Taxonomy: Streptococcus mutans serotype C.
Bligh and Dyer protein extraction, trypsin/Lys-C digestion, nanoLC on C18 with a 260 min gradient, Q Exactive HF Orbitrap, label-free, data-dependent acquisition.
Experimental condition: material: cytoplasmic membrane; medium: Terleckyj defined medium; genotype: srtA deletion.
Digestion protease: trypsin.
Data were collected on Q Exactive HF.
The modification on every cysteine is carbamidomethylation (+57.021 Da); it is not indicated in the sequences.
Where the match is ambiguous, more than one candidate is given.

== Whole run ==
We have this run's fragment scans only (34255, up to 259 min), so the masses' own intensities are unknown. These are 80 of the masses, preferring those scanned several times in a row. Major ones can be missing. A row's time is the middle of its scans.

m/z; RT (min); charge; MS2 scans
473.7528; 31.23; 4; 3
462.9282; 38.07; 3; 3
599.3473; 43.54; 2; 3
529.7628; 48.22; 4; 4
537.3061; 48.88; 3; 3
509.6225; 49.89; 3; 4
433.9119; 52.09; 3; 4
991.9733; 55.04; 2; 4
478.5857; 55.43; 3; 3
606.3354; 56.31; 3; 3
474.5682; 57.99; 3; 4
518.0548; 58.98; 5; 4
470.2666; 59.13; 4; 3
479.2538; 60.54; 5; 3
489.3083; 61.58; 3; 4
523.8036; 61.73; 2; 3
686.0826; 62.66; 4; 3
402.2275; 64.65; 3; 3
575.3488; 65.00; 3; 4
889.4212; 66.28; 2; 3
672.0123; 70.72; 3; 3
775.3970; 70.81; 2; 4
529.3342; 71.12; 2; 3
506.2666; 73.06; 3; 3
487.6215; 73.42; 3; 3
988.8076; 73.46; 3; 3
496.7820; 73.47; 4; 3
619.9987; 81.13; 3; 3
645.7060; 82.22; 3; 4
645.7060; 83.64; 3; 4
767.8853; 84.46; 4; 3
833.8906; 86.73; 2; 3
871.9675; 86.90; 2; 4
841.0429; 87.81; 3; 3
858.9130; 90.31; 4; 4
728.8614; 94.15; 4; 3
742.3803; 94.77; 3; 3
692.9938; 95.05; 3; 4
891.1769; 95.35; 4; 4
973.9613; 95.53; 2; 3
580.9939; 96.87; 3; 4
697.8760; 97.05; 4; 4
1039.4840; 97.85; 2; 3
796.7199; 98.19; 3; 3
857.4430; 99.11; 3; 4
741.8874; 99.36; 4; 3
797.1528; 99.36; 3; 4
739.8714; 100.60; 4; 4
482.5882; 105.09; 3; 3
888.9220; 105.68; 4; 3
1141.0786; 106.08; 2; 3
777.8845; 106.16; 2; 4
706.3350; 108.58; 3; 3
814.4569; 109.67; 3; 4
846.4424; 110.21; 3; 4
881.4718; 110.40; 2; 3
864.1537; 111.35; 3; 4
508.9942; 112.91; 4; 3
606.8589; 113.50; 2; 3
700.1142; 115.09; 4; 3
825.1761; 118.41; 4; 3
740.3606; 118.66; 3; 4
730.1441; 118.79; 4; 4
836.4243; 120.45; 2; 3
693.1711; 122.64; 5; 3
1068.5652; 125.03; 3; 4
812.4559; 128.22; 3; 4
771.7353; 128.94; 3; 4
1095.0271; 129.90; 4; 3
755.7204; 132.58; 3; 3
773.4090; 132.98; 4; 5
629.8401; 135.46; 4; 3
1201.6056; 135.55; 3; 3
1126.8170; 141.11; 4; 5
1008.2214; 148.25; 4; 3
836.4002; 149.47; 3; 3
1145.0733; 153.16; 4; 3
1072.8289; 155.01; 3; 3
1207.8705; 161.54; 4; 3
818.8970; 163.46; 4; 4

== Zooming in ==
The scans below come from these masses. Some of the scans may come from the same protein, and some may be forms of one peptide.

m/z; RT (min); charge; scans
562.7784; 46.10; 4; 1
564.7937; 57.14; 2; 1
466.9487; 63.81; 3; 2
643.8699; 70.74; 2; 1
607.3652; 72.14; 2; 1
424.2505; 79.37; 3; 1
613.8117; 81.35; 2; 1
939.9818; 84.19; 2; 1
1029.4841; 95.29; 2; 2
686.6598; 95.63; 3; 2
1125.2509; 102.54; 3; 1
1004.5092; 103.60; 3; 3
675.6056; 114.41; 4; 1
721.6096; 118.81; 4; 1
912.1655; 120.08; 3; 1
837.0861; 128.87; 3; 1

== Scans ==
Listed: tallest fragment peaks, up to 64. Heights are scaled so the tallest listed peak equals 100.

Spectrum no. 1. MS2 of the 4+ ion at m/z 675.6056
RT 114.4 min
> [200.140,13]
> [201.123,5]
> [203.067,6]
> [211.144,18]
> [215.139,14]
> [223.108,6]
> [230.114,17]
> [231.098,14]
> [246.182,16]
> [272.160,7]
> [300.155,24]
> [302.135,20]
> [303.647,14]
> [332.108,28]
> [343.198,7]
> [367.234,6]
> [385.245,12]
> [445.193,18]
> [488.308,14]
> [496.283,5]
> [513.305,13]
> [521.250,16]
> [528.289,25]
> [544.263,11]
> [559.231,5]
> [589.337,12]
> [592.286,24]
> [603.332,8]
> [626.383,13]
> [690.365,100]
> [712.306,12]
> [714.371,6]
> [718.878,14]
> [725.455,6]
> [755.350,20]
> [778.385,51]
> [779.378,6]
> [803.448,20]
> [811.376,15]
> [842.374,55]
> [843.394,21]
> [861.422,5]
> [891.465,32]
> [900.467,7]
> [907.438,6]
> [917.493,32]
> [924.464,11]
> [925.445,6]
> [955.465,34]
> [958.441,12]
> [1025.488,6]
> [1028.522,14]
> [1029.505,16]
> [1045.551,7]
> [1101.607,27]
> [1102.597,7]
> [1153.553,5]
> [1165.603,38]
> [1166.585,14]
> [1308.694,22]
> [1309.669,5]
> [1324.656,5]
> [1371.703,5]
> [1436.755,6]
Possible identities:
1. LGITQIVVTHDMQFAQNISDEIVK (near certain, 99%)
Identified fragments: 246.182 y2, 272.160 int. GIT, 332.108 int. SDE, 343.198 int. ITQ, 367.234 b4-H2O, 385.245 b4, 445.193 int. ISDE, 488.308 y4, 496.283 b5-NH3, 513.305 b5, 589.337 b11++, 592.286 y15+++, 603.332 y5, 626.383 b6, 690.365 y6, 718.878 b13++, 725.455 b7, 803.448 y7, 900.467 y8-NH3, 917.493 y8, 1028.522 y9-NH3, 1045.551 y9, 1308.694 b12, 1436.755 b13
Probable second peptide in the scan: GIELTEAFPIISYAQAM(+15.99)R [z=3] - 300.155 b3, 521.250 y4, 714.371 b7, 755.350 y6, 955.465 y8, 1165.603 y10

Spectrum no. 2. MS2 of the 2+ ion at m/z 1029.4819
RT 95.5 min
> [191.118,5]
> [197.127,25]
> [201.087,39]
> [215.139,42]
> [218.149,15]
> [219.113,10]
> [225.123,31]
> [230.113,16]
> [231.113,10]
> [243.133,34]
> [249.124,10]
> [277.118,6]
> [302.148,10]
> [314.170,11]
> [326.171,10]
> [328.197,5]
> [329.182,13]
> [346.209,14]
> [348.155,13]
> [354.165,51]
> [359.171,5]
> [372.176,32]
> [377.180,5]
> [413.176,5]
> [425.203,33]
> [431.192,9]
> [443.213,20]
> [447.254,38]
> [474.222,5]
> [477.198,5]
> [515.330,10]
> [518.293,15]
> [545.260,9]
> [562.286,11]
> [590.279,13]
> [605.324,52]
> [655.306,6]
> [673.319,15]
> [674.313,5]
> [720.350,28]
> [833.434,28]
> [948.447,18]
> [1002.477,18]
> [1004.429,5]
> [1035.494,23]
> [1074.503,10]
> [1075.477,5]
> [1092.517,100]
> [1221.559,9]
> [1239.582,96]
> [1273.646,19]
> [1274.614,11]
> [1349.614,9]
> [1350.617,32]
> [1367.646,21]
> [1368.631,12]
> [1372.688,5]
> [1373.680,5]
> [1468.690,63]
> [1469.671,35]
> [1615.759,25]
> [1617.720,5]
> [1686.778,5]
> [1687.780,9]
Possible identities:
1. ELEAFTQFGSDLDSATQAK (near certain, 99%)
Identified fragments: 191.118 int. AF-CO, 201.087 int. EA, 215.139 a2, 218.149 y2, 219.113 int. AF, 225.123 b2-H2O, 230.113 int. TQ, 231.113 int. FT-H2O, 243.133 b2, 249.124 int. FT, 314.170 int. LEA, 328.197 y3-H2O, 329.182 y3-NH3, 346.209 y3, 348.155 int. EAF, 354.165 b3-H2O, 359.171 int. FTQ-H2O, 372.176 b3, 377.180 int. FTQ, 425.203 b4-H2O, 443.213 b4, 447.254 y4, 518.293 y5, 562.286 a5, 590.279 b5, 605.324 y6, 673.319 b6-H2O, 720.350 y7, 833.434 y8, 1035.494 y10, 1074.503 y11-H2O, 1092.517 y11, 1239.582 y12, 1350.617 y13-NH3, 1367.646 y13, 1468.690 y14, 1615.759 y15, 1686.778 y16, 1687.780 y16 13C

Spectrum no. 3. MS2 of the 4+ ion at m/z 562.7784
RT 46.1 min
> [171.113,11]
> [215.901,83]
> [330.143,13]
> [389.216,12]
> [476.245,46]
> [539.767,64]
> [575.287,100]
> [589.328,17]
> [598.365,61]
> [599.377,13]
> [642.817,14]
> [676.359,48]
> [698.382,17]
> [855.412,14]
Possible identities:
1. RLGLEEHENAYPYSLSGGQK (very likely, 90%)
Identified fragments: 171.113 int. LG, 330.143 int. SGGQ, 389.216 y4, 476.245 y5, 539.767 b9++, 575.287 b10++, 589.328 y6, 642.817 y12++, 676.359 y7, 698.382 b6

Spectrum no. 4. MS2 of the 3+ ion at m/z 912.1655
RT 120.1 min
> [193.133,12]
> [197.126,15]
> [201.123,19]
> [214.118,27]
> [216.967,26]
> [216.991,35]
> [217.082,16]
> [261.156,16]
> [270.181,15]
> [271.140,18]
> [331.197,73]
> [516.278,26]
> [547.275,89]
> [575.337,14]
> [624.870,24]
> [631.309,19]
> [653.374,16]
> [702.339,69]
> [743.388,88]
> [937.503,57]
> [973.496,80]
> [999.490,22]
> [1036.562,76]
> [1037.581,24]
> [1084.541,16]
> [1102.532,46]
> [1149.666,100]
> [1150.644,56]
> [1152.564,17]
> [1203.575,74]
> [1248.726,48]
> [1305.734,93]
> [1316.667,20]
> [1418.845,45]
Possible identities:
1. RLPVIENDVLVGLLTEGTIADANPSK (very likely, 90%)
Identified fragments: 197.126 int. PV, 214.118 y4-H2O++, 270.181 int. LVG, 331.197 y3, 516.278 y5, 575.337 b10++, 624.870 b11++, 631.309 y6, 653.374 b12++, 702.339 y7, 937.503 b8, 973.496 y10, 1036.562 b9, 1084.541 y11-H2O, 1102.532 y11, 1149.666 b10, 1203.575 y12, 1248.726 b11, 1305.734 b12, 1316.667 y13, 1418.845 b13

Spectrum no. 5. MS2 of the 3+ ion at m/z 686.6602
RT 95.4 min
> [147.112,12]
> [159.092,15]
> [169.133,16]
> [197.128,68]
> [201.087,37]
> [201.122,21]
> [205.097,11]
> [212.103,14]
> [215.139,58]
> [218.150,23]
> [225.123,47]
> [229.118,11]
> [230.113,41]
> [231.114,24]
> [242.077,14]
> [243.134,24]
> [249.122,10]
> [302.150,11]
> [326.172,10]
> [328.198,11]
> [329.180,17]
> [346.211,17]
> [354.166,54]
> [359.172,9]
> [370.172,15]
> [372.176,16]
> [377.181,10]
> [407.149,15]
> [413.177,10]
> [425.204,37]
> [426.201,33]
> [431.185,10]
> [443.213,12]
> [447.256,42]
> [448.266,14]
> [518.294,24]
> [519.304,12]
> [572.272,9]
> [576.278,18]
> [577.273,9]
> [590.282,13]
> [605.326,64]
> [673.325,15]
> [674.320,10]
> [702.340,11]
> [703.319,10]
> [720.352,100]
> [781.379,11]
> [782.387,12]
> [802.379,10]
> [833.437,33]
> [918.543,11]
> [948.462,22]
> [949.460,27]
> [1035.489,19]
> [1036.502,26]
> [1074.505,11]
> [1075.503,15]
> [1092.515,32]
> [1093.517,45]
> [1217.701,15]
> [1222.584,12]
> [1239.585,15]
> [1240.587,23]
Same neutral mass as scan 2, at another charge and at about the same time. Shared peaks include scan 2's y4, y5, y6, y7, y8, y10, y11 and y12.
Possible identities:
1. ELEAFTQFGSDLDSATQAK (near certain, 99%)
Identified fragments: 147.112 y1, 201.087 int. EA, 201.122 y2-NH3, 205.097 int. FG, 212.103 int. TQ-H2O, 215.139 a2, 218.150 y2, 225.123 b2-H2O, 229.118 int. DL, 230.113 int. TQ, 231.114 int. FT-H2O, 243.134 b2, 249.122 int. FT, 328.198 y3-H2O, 329.180 y3-NH3, 346.211 y3, 354.166 b3-H2O, 359.172 int. FTQ-H2O, 372.176 b3, 377.181 int. FTQ, 425.204 b4-H2O, 443.213 b4, 447.256 y4, 518.294 y5, 572.272 b5-H2O, 590.282 b5, 605.326 y6, 673.325 b6-H2O, 702.340 y7-H2O, 703.319 y7-NH3, 720.352 y7, 833.437 y8, 948.462 y9, 1035.489 y10, 1074.505 y11-H2O, 1092.515 y11, 1239.585 y12

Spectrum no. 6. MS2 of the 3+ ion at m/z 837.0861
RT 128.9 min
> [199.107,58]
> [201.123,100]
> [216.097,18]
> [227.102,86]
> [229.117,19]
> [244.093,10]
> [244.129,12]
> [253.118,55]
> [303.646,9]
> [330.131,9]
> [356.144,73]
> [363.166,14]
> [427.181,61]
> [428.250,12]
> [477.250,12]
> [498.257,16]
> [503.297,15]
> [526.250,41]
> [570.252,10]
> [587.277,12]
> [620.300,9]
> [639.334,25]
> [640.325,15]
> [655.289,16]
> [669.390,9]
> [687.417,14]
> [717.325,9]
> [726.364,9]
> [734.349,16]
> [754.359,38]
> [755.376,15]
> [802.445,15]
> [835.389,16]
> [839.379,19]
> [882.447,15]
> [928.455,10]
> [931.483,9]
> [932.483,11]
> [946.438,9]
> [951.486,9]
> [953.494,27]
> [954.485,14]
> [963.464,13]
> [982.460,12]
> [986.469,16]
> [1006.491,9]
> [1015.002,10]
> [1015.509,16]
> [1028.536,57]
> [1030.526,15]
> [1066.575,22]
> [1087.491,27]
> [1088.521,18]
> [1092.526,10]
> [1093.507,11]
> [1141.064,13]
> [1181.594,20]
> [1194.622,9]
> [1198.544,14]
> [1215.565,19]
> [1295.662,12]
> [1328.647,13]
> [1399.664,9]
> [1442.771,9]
Possible identities:
1. DLPEEAVLDKAIQTFKDQSQFS (near certain, 99%)
Identified fragments: 201.123 a2, 229.117 b2, 253.118 y2, 356.144 int. PEE, 363.166 y3-H2O, 427.181 int. PEEA, 428.250 int. LDKA, 526.250 int. PEEAV, 639.334 b12-NH3++, 655.289 b6, 726.364 a7, 754.359 b7, 755.376 y13-H2O++, 839.379 y7, 954.485 y17-H2O++, 982.460 b9, 986.469 y8, 1087.491 y9, 1092.526 y19++, 1141.064 y20++, 1181.594 b11, 1198.544 y10-NH3, 1215.565 y10, 1328.647 y11, 1399.664 y12

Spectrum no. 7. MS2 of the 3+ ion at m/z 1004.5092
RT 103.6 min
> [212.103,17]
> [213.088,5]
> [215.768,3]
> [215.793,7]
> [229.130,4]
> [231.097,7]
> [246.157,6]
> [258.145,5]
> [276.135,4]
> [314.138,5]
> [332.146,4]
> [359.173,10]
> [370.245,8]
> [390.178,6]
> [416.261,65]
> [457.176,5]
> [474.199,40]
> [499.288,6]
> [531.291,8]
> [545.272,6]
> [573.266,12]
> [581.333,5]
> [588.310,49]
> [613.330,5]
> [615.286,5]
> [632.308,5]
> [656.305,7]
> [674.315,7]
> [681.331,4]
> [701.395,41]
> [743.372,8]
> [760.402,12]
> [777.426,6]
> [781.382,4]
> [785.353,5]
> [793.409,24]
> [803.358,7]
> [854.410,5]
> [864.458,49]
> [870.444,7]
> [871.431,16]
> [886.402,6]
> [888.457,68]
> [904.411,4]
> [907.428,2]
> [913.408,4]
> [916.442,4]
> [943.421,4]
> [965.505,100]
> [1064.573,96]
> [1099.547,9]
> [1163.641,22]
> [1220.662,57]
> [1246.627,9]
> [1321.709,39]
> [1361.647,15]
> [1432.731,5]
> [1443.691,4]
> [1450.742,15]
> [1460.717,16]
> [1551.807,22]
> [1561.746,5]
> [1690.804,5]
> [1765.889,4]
Possible identities:
1. KQIENFQPNFDVTETGVVTYIGDGIAR (near certain, 99%)
Identified fragments: 212.103 int. PN, 213.088 int. TE-H2O, 229.130 y2-NH3, 231.097 int. TE, 246.157 y2, 258.145 int. TGV, 276.135 int. FQ, 332.146 int. TET, 359.173 int. PNF, 370.245 b3, 390.178 int. NFQ, 416.261 y4, 474.199 int. PNFD, 499.288 b4, 531.291 y5, 573.266 int. PNFDV, 588.310 y6, 613.330 b5, 674.315 int. PNFDVT, 681.331 b11++, 701.395 y7, 743.372 b6-NH3, 760.402 b6, 781.382 b13++, 864.458 y8, 870.444 b7-H2O, 871.431 b7-NH3, 888.457 b7, 965.505 y9, 1064.573 y10, 1099.547 b9, 1163.641 y11, 1220.662 y12, 1246.627 b10, 1321.709 y13, 1361.647 b11, 1432.731 y14-H2O, 1443.691 b12-NH3, 1450.742 y14, 1460.717 b12, 1551.807 y15, 1690.804 b14, 1765.889 y17

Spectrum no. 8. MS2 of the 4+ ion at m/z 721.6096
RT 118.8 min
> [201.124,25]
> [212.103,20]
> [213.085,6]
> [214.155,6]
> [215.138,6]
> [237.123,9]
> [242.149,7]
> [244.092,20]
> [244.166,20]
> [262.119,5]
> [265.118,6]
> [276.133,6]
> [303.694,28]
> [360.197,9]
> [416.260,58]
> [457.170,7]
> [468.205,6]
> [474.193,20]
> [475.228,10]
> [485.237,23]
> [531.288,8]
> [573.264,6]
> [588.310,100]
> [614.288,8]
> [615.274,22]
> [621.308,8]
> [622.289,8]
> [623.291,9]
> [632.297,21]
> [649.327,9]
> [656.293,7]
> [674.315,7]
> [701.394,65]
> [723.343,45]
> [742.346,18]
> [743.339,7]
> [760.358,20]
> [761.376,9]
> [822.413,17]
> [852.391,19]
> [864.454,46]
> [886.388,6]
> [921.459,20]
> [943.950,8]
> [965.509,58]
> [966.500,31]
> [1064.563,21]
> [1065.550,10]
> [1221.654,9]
Compared with scan 7, the neutral mass is about 128.10 Da lighter. The peaks in common include scan 7's y4, y5, y6, y7, y8, y9 and y10. Shifted by that mass: scan 7's b3 to 242.149 (b2 here), b5 to 485.237 (b4 here), b6 to 632.297 (b5 here), b7 to 760.358 (b6 here).
Possible identities:
1. QIENFQPNFDVTETGVVTYIGDGIAR (very likely, 90%)
Identified fragments: 201.124 int. VT, 212.103 int. PN, 214.155 a2, 237.123 int. TY-CO, 242.149 b2, 244.092 int. EN, 262.119 int. NF, 265.118 int. TY, 276.133 int. FQ, 416.260 y4, 468.205 b4-NH3, 485.237 b4, 531.288 y5, 573.264 int. PNFDV, 588.310 y6, 614.288 b5-H2O, 615.274 b5-NH3, 632.297 b5, 674.315 int. PNFDVT, 701.394 y7, 742.346 b6-H2O, 743.339 b6-NH3, 760.358 b6, 864.454 y8, 965.509 y9, 1064.563 y10

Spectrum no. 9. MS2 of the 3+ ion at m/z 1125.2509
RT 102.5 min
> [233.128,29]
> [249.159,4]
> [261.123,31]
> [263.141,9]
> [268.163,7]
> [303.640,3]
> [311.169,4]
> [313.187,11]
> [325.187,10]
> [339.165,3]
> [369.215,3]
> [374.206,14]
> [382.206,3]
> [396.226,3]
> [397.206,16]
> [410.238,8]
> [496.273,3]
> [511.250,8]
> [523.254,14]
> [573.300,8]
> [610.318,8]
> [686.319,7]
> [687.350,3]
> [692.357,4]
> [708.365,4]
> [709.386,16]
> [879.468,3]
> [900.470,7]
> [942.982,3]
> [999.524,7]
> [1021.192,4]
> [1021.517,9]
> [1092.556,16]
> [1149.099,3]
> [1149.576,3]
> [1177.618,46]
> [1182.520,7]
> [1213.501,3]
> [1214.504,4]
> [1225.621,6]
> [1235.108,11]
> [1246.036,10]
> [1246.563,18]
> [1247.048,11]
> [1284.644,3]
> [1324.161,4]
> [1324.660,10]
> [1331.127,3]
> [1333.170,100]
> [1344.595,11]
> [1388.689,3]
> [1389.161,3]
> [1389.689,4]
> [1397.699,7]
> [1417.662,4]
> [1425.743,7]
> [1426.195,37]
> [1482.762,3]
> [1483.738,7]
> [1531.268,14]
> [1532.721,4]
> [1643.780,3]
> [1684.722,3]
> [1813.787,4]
Possible identities:
1. VVNPLGQ(+0.98)PVDGLGEIETTATRPVEAAAPGVMQR (near certain, 99%)
Identified fragments: 268.163 int. PLG, 311.169 int. VNP, 313.187 b3, 325.187 int. NPL, 382.206 int. NPLG, 397.206 int. PLGQ(+0.98), 410.238 b4, 687.350 y6, 692.357 b7-NH3, 709.386 b7, 900.470 y9, 942.982 y18++, 999.524 y19++, 1021.192 y30+++, 1092.556 y21++, 1149.099 y22++, 1177.618 y23++, 1225.621 y12, 1235.108 y24++, 1284.644 y25++, 1324.161 y26-H2O++, 1324.660 y26-NH3++, 1333.170 y26++, 1388.689 y27-H2O++, 1389.161 y27-NH3++, 1397.699 y27++, 1426.195 y28++, 1482.762 y14, 1531.268 y30++

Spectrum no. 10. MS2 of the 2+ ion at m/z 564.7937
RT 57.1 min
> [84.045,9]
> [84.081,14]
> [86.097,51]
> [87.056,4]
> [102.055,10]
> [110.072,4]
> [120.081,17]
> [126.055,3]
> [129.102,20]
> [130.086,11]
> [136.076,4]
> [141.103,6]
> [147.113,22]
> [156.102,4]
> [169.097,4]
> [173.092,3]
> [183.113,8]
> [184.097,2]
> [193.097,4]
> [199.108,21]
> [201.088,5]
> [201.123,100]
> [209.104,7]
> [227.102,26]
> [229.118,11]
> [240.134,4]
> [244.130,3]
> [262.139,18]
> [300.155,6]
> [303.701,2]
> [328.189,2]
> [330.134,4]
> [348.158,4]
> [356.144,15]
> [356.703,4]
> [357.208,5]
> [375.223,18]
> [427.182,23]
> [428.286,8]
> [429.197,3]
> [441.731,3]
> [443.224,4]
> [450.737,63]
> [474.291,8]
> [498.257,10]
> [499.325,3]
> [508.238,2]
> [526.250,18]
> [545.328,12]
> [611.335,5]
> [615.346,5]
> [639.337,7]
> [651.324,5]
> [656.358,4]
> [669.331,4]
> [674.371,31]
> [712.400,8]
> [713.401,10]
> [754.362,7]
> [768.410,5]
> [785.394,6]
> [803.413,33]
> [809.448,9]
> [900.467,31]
Relative to scan 6, this peptide measures about 1380.66 Da lighter. Shared peaks include scan 6's b2 and b7. Shifted by that mass, divided by the ion's charge: that scan's y20++ to 450.737 (y8++ here).
Possible identities:
1. DLPEEAVLDK (near certain, 99%)
Identified fragments: 84.045 immonium E-H2O, 84.081 immonium K-NH3, 86.097 immonium L/I, 102.055 immonium E, 129.102 y1-H2O, 130.086 y1-NH3, 147.113 y1, 173.092 int. EA-CO, 199.108 int. PE-CO, 201.088 int. EA, 201.123 a2, 227.102 int. PE, 229.118 b2, 244.130 y2-H2O, 262.139 y2, 300.155 int. EAV, 328.189 int. VLD, 356.144 int. PEE, 375.223 y3, 427.182 int. PEEA, 429.197 int. EEAV, 441.731 y8-H2O++, 450.737 y8++, 474.291 y4, 526.250 int. PEEAV, 545.328 y5, 639.337 int. PEEAVL, 656.358 y6-H2O, 674.371 y6, 754.362 b7, 803.413 y7, 900.467 y8
Probable second peptide in the scan: AHPYSIVIPPPNVTGK [z=3] - 209.104 b2, 615.346 y6, 669.331 b6, 712.400 y7, 809.448 y8

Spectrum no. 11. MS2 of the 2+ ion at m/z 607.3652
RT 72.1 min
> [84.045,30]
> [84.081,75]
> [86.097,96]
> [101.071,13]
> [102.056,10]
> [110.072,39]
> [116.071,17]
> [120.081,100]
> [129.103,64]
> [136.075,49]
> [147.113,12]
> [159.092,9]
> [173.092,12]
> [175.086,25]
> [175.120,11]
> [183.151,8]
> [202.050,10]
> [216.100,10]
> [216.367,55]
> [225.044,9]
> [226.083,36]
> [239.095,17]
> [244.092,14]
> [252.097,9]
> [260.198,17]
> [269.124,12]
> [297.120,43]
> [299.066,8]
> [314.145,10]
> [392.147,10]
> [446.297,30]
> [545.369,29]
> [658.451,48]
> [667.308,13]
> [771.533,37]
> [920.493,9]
Possible identities:
1. ENAQILVSVLK (very likely, 90%)
Identified fragments: 84.045 immonium E-H2O, 84.081 immonium K-NH3, 86.097 immonium L/I, 101.071 immonium Q, 102.056 a1, 129.103 y1-H2O, 147.113 y1, 216.100 a2, 226.083 b2-H2O, 244.092 b2, 260.198 y2, 297.120 b3-H2O, 314.145 int. NAQ, 446.297 y4, 545.369 y5, 658.451 y6, 771.533 y7

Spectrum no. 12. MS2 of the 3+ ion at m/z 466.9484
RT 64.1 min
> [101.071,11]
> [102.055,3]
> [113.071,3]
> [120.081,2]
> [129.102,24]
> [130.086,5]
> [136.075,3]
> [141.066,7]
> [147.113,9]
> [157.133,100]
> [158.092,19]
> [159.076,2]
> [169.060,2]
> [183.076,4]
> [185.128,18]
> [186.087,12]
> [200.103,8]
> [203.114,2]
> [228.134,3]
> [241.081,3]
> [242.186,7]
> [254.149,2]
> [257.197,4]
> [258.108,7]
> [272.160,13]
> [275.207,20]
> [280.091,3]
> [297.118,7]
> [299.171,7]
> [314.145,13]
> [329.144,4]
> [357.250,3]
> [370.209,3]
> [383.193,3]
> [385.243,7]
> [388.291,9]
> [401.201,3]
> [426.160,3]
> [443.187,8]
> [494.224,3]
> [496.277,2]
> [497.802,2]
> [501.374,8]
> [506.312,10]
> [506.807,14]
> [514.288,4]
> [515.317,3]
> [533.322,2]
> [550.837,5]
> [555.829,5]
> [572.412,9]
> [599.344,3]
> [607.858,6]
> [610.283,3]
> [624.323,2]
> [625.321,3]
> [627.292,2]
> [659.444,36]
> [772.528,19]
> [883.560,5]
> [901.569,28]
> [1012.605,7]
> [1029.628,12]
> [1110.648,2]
Possible identities:
1. AINAQEISALIKK (near certain, 99%)
Identified fragments: 101.071 immonium Q, 102.055 immonium E, 129.102 y1-H2O, 130.086 y1-NH3, 141.066 int. SA-H2O, 147.113 y1, 157.133 a2, 158.092 int. NA-CO, 159.076 int. SA, 185.128 b2, 186.087 int. NA, 200.103 int. AQ, 228.134 int. IN, 242.186 int. IK, 254.149 int. ISA-H2O, 257.197 y2-H2O, 258.108 int. QE, 272.160 int. ISA, 275.207 y2, 299.171 b3, 314.145 int. NAQ, 329.144 int. AQE, 370.209 b4, 385.243 int. ISAL, 388.291 y3, 401.201 int. EISA, 443.187 int. NAQE, 501.374 y4, 506.312 y9-H2O++, 506.807 y9-NH3++, 515.317 y9++, 550.837 y10++, 572.412 y5, 599.344 y11-NH3++, 607.858 y11++, 610.283 b6-NH3, 659.444 y6, 772.528 y7, 883.560 y8-H2O, 901.569 y8, 1012.605 y9-NH3, 1029.628 y9

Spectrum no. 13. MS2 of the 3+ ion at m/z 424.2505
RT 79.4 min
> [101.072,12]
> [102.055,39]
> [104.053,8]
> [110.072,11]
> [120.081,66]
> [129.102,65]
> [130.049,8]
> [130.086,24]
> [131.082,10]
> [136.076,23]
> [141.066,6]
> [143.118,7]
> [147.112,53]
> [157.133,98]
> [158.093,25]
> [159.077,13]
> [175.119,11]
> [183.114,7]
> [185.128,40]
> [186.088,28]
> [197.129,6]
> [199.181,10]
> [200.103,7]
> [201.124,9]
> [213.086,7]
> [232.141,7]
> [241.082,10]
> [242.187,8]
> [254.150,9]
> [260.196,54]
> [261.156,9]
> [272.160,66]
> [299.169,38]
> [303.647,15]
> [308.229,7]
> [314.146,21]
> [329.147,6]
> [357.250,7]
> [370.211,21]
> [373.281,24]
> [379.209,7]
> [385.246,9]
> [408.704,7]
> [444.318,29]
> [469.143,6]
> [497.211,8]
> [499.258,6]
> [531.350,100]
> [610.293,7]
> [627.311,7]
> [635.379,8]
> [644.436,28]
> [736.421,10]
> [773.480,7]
Relative to scan 12, this peptide measures about 128.09 Da lighter. Recurring here: that scan's b2, b3, b4 and y1. Moved by the same mass: that scan's y3 to 260.196 (y2 here), y4 to 373.281 (y3 here), y5 to 444.318 (y4 here), y6 to 531.350 (y5 here), y7 to 644.436 (y6 here).
Possible identities:
1. AINAQEISALIK (near certain, 99%)
Identified fragments: 101.072 immonium Q, 102.055 immonium E, 129.102 y1-H2O, 130.086 y1-NH3, 131.082 int. SA-CO, 141.066 int. SA-H2O, 147.112 y1, 157.133 a2, 158.093 int. NA-CO, 159.077 int. SA, 183.114 int. IS-H2O, 185.128 b2, 186.088 int. NA, 200.103 int. AQ, 201.124 int. IS, 242.187 y2-H2O, 254.150 int. ISA-H2O, 260.196 y2, 272.160 int. ISA, 299.169 b3, 314.146 int. NAQ, 329.147 int. AQE, 370.211 b4, 373.281 y3, 385.246 int. ISAL, 444.318 y4, 531.350 y5, 627.311 b6, 644.436 y6, 773.480 y7

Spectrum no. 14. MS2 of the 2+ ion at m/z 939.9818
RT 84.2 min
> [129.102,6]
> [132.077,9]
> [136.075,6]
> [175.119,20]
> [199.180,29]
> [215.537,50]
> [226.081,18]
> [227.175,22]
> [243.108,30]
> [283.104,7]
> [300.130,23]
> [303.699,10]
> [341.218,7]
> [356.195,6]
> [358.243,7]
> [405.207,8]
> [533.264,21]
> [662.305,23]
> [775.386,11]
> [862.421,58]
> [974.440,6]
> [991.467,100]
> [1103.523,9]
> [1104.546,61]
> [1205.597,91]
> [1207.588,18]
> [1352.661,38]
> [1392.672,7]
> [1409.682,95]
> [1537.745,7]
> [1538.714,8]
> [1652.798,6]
Possible identities:
1. LLNQGFTIESIEQTER via the M+1 peak (very likely, 90%)
Identified fragments: 175.119 y1, 199.180 a2, 227.175 b2, 243.108 int. NQ, 300.130 int. NQG, 341.218 b3, 405.207 y3, 533.264 y4, 662.305 y5, 775.386 y6, 862.421 y7, 974.440 y8-NH3, 991.467 y8, 1104.546 y9, 1205.597 y10, 1352.661 y11, 1392.672 y12-NH3, 1409.682 y12, 1537.745 y13

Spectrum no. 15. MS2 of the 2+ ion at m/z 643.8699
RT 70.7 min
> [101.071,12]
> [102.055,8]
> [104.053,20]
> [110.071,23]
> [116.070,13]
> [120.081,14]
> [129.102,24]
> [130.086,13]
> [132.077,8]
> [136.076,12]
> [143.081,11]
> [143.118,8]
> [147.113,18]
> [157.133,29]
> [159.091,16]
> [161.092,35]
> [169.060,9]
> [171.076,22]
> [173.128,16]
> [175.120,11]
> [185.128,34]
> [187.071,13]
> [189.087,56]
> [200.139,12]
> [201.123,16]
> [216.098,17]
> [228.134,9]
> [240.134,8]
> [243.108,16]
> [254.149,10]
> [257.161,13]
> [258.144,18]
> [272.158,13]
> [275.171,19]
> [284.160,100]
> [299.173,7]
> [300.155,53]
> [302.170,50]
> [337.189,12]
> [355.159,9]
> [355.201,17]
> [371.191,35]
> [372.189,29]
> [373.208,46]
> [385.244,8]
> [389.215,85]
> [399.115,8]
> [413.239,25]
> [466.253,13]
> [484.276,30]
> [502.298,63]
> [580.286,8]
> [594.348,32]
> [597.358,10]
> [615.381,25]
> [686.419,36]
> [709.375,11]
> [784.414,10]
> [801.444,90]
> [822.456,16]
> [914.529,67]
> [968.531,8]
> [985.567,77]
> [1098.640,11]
Possible identities:
1. TSIAIDAIINQK (near certain, 99%)
Identified fragments: 101.071 immonium Q, 129.102 y1-H2O, 130.086 y1-NH3, 147.113 y1, 157.133 int. IA-CO, 161.092 a2, 171.076 b2-H2O, 173.128 int. SI-CO, 185.128 int. IA, 187.071 int. DA, 189.087 b2, 200.139 int. IN-CO, 201.123 int. SI, 228.134 int. IN, 243.108 int. NQ, 254.149 int. SIA-H2O, 257.161 y2-H2O, 258.144 y2-NH3, 272.158 int. SIA, 275.171 y2, 284.160 b3-H2O, 300.155 int. AID, 302.170 b3, 355.201 b4-H2O, 371.191 int. AIDA, 372.189 y3-NH3, 373.208 b4, 385.244 int. SIAI, 389.215 y3, 413.239 int. IAID, 502.298 y4, 615.381 y5, 686.419 y6, 784.414 y7-NH3, 801.444 y7, 914.529 y8, 968.531 y9-NH3, 985.567 y9

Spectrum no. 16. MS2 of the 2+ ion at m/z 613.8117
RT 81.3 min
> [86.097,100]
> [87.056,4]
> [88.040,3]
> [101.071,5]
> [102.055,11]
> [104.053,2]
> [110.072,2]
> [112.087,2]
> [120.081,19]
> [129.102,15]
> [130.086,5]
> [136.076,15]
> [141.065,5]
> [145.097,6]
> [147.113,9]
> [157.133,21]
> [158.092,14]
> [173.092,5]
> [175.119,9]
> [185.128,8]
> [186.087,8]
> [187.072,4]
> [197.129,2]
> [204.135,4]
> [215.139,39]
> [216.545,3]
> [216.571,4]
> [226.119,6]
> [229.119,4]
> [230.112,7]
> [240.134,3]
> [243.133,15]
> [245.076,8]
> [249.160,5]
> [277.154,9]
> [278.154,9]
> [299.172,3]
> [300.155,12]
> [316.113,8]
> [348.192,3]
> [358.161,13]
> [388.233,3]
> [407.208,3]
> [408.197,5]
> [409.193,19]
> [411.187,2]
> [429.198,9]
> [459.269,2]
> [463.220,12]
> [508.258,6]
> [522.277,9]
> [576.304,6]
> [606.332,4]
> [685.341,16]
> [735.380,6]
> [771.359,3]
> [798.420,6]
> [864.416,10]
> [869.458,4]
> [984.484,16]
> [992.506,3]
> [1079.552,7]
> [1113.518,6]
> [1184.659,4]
Possible identities:
1. LEDAIYIMMK (near certain, 99%)
Identified fragments: 86.097 immonium L/I, 88.040 immonium D, 102.055 immonium E, 104.053 immonium M, 129.102 y1-H2O, 130.086 y1-NH3, 136.076 immonium Y, 147.113 y1, 157.133 int. AI-CO, 185.128 int. AI, 187.072 int. DA, 215.139 a2, 243.133 b2, 245.076 int. ED, 249.160 int. IY-CO, 277.154 int. IY, 278.154 y2, 300.155 int. DAI, 316.113 int. EDA, 348.192 int. AIY, 358.161 b3, 408.197 int. YIM, 409.193 y3, 411.187 b4-H2O, 429.198 b4, 463.220 int. DAIY, 522.277 y4, 685.341 y5, 798.420 y6, 869.458 y7, 984.484 y8, 1113.518 y9

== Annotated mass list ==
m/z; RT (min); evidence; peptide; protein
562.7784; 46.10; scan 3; RLGLEEHENAYPYSLSGGQK; Amino acid ABC transporter ATP-binding protein (A0AAX1K3Q5)
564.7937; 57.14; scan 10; DLPEEAVLDK; atpA
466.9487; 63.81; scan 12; AINAQEISALIKK; atpA
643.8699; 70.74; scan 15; TSIAIDAIINQK; atpA
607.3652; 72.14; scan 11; ENAQILVSVLK; trpD
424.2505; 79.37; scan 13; AINAQEISALIK; atpA
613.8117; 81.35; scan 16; LEDAIYIMMK; CBS domain-containing protein (A0AAX1K3D0)
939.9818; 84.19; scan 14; LLNQGFTIESIEQTER via the M+1 peak; CBS domain-containing protein (A0AAX1K3D0)
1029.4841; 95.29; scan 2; ELEAFTQFGSDLDSATQAK; atpA
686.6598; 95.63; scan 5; ELEAFTQFGSDLDSATQAK; atpA
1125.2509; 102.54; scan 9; VVNPLGQ(+0.98)PVDGLGEIETTATRPVEAAAPGVMQR; atpA
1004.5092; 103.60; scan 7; KQIENFQPNFDVTETGVVTYIGDGIAR; atpA
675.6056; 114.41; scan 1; LGITQIVVTHDMQFAQNISDEIVK; Amino acid ABC transporter ATP-binding protein (A0AAX1K3Q5)
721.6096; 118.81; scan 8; QIENFQPNFDVTETGVVTYIGDGIAR; atpA
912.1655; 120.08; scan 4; RLPVIENDVLVGLLTEGTIADANPSK; CBS domain-containing protein (A0AAX1K3D0)
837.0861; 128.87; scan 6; DLPEEAVLDKAIQTFKDQSQFS; atpA

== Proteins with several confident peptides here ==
- Scans 1 and 3: 2 peptides of Amino acid ABC transporter ATP-binding protein (IGS65_002405, A0AAX1K3Q5). These scans cover residues 120-139 and 182-205 of its 209 residues.
- Scans 2, 5, 6, 7, 8, 9, 10, 12, 13 and 15: 9 peptides of ATP synthase subunit alpha (atpA, P95787). These scans cover residues 2-40, 107-139, 176-187, 391-409 and 480-501 of its 501 residues.
- Scans 4, 14 and 16: 3 peptides of CBS domain-containing protein (IGS65_000445, A0AAX1K3D0). These scans cover residues 34-59, 94-103 and 200-215 of its 219 residues.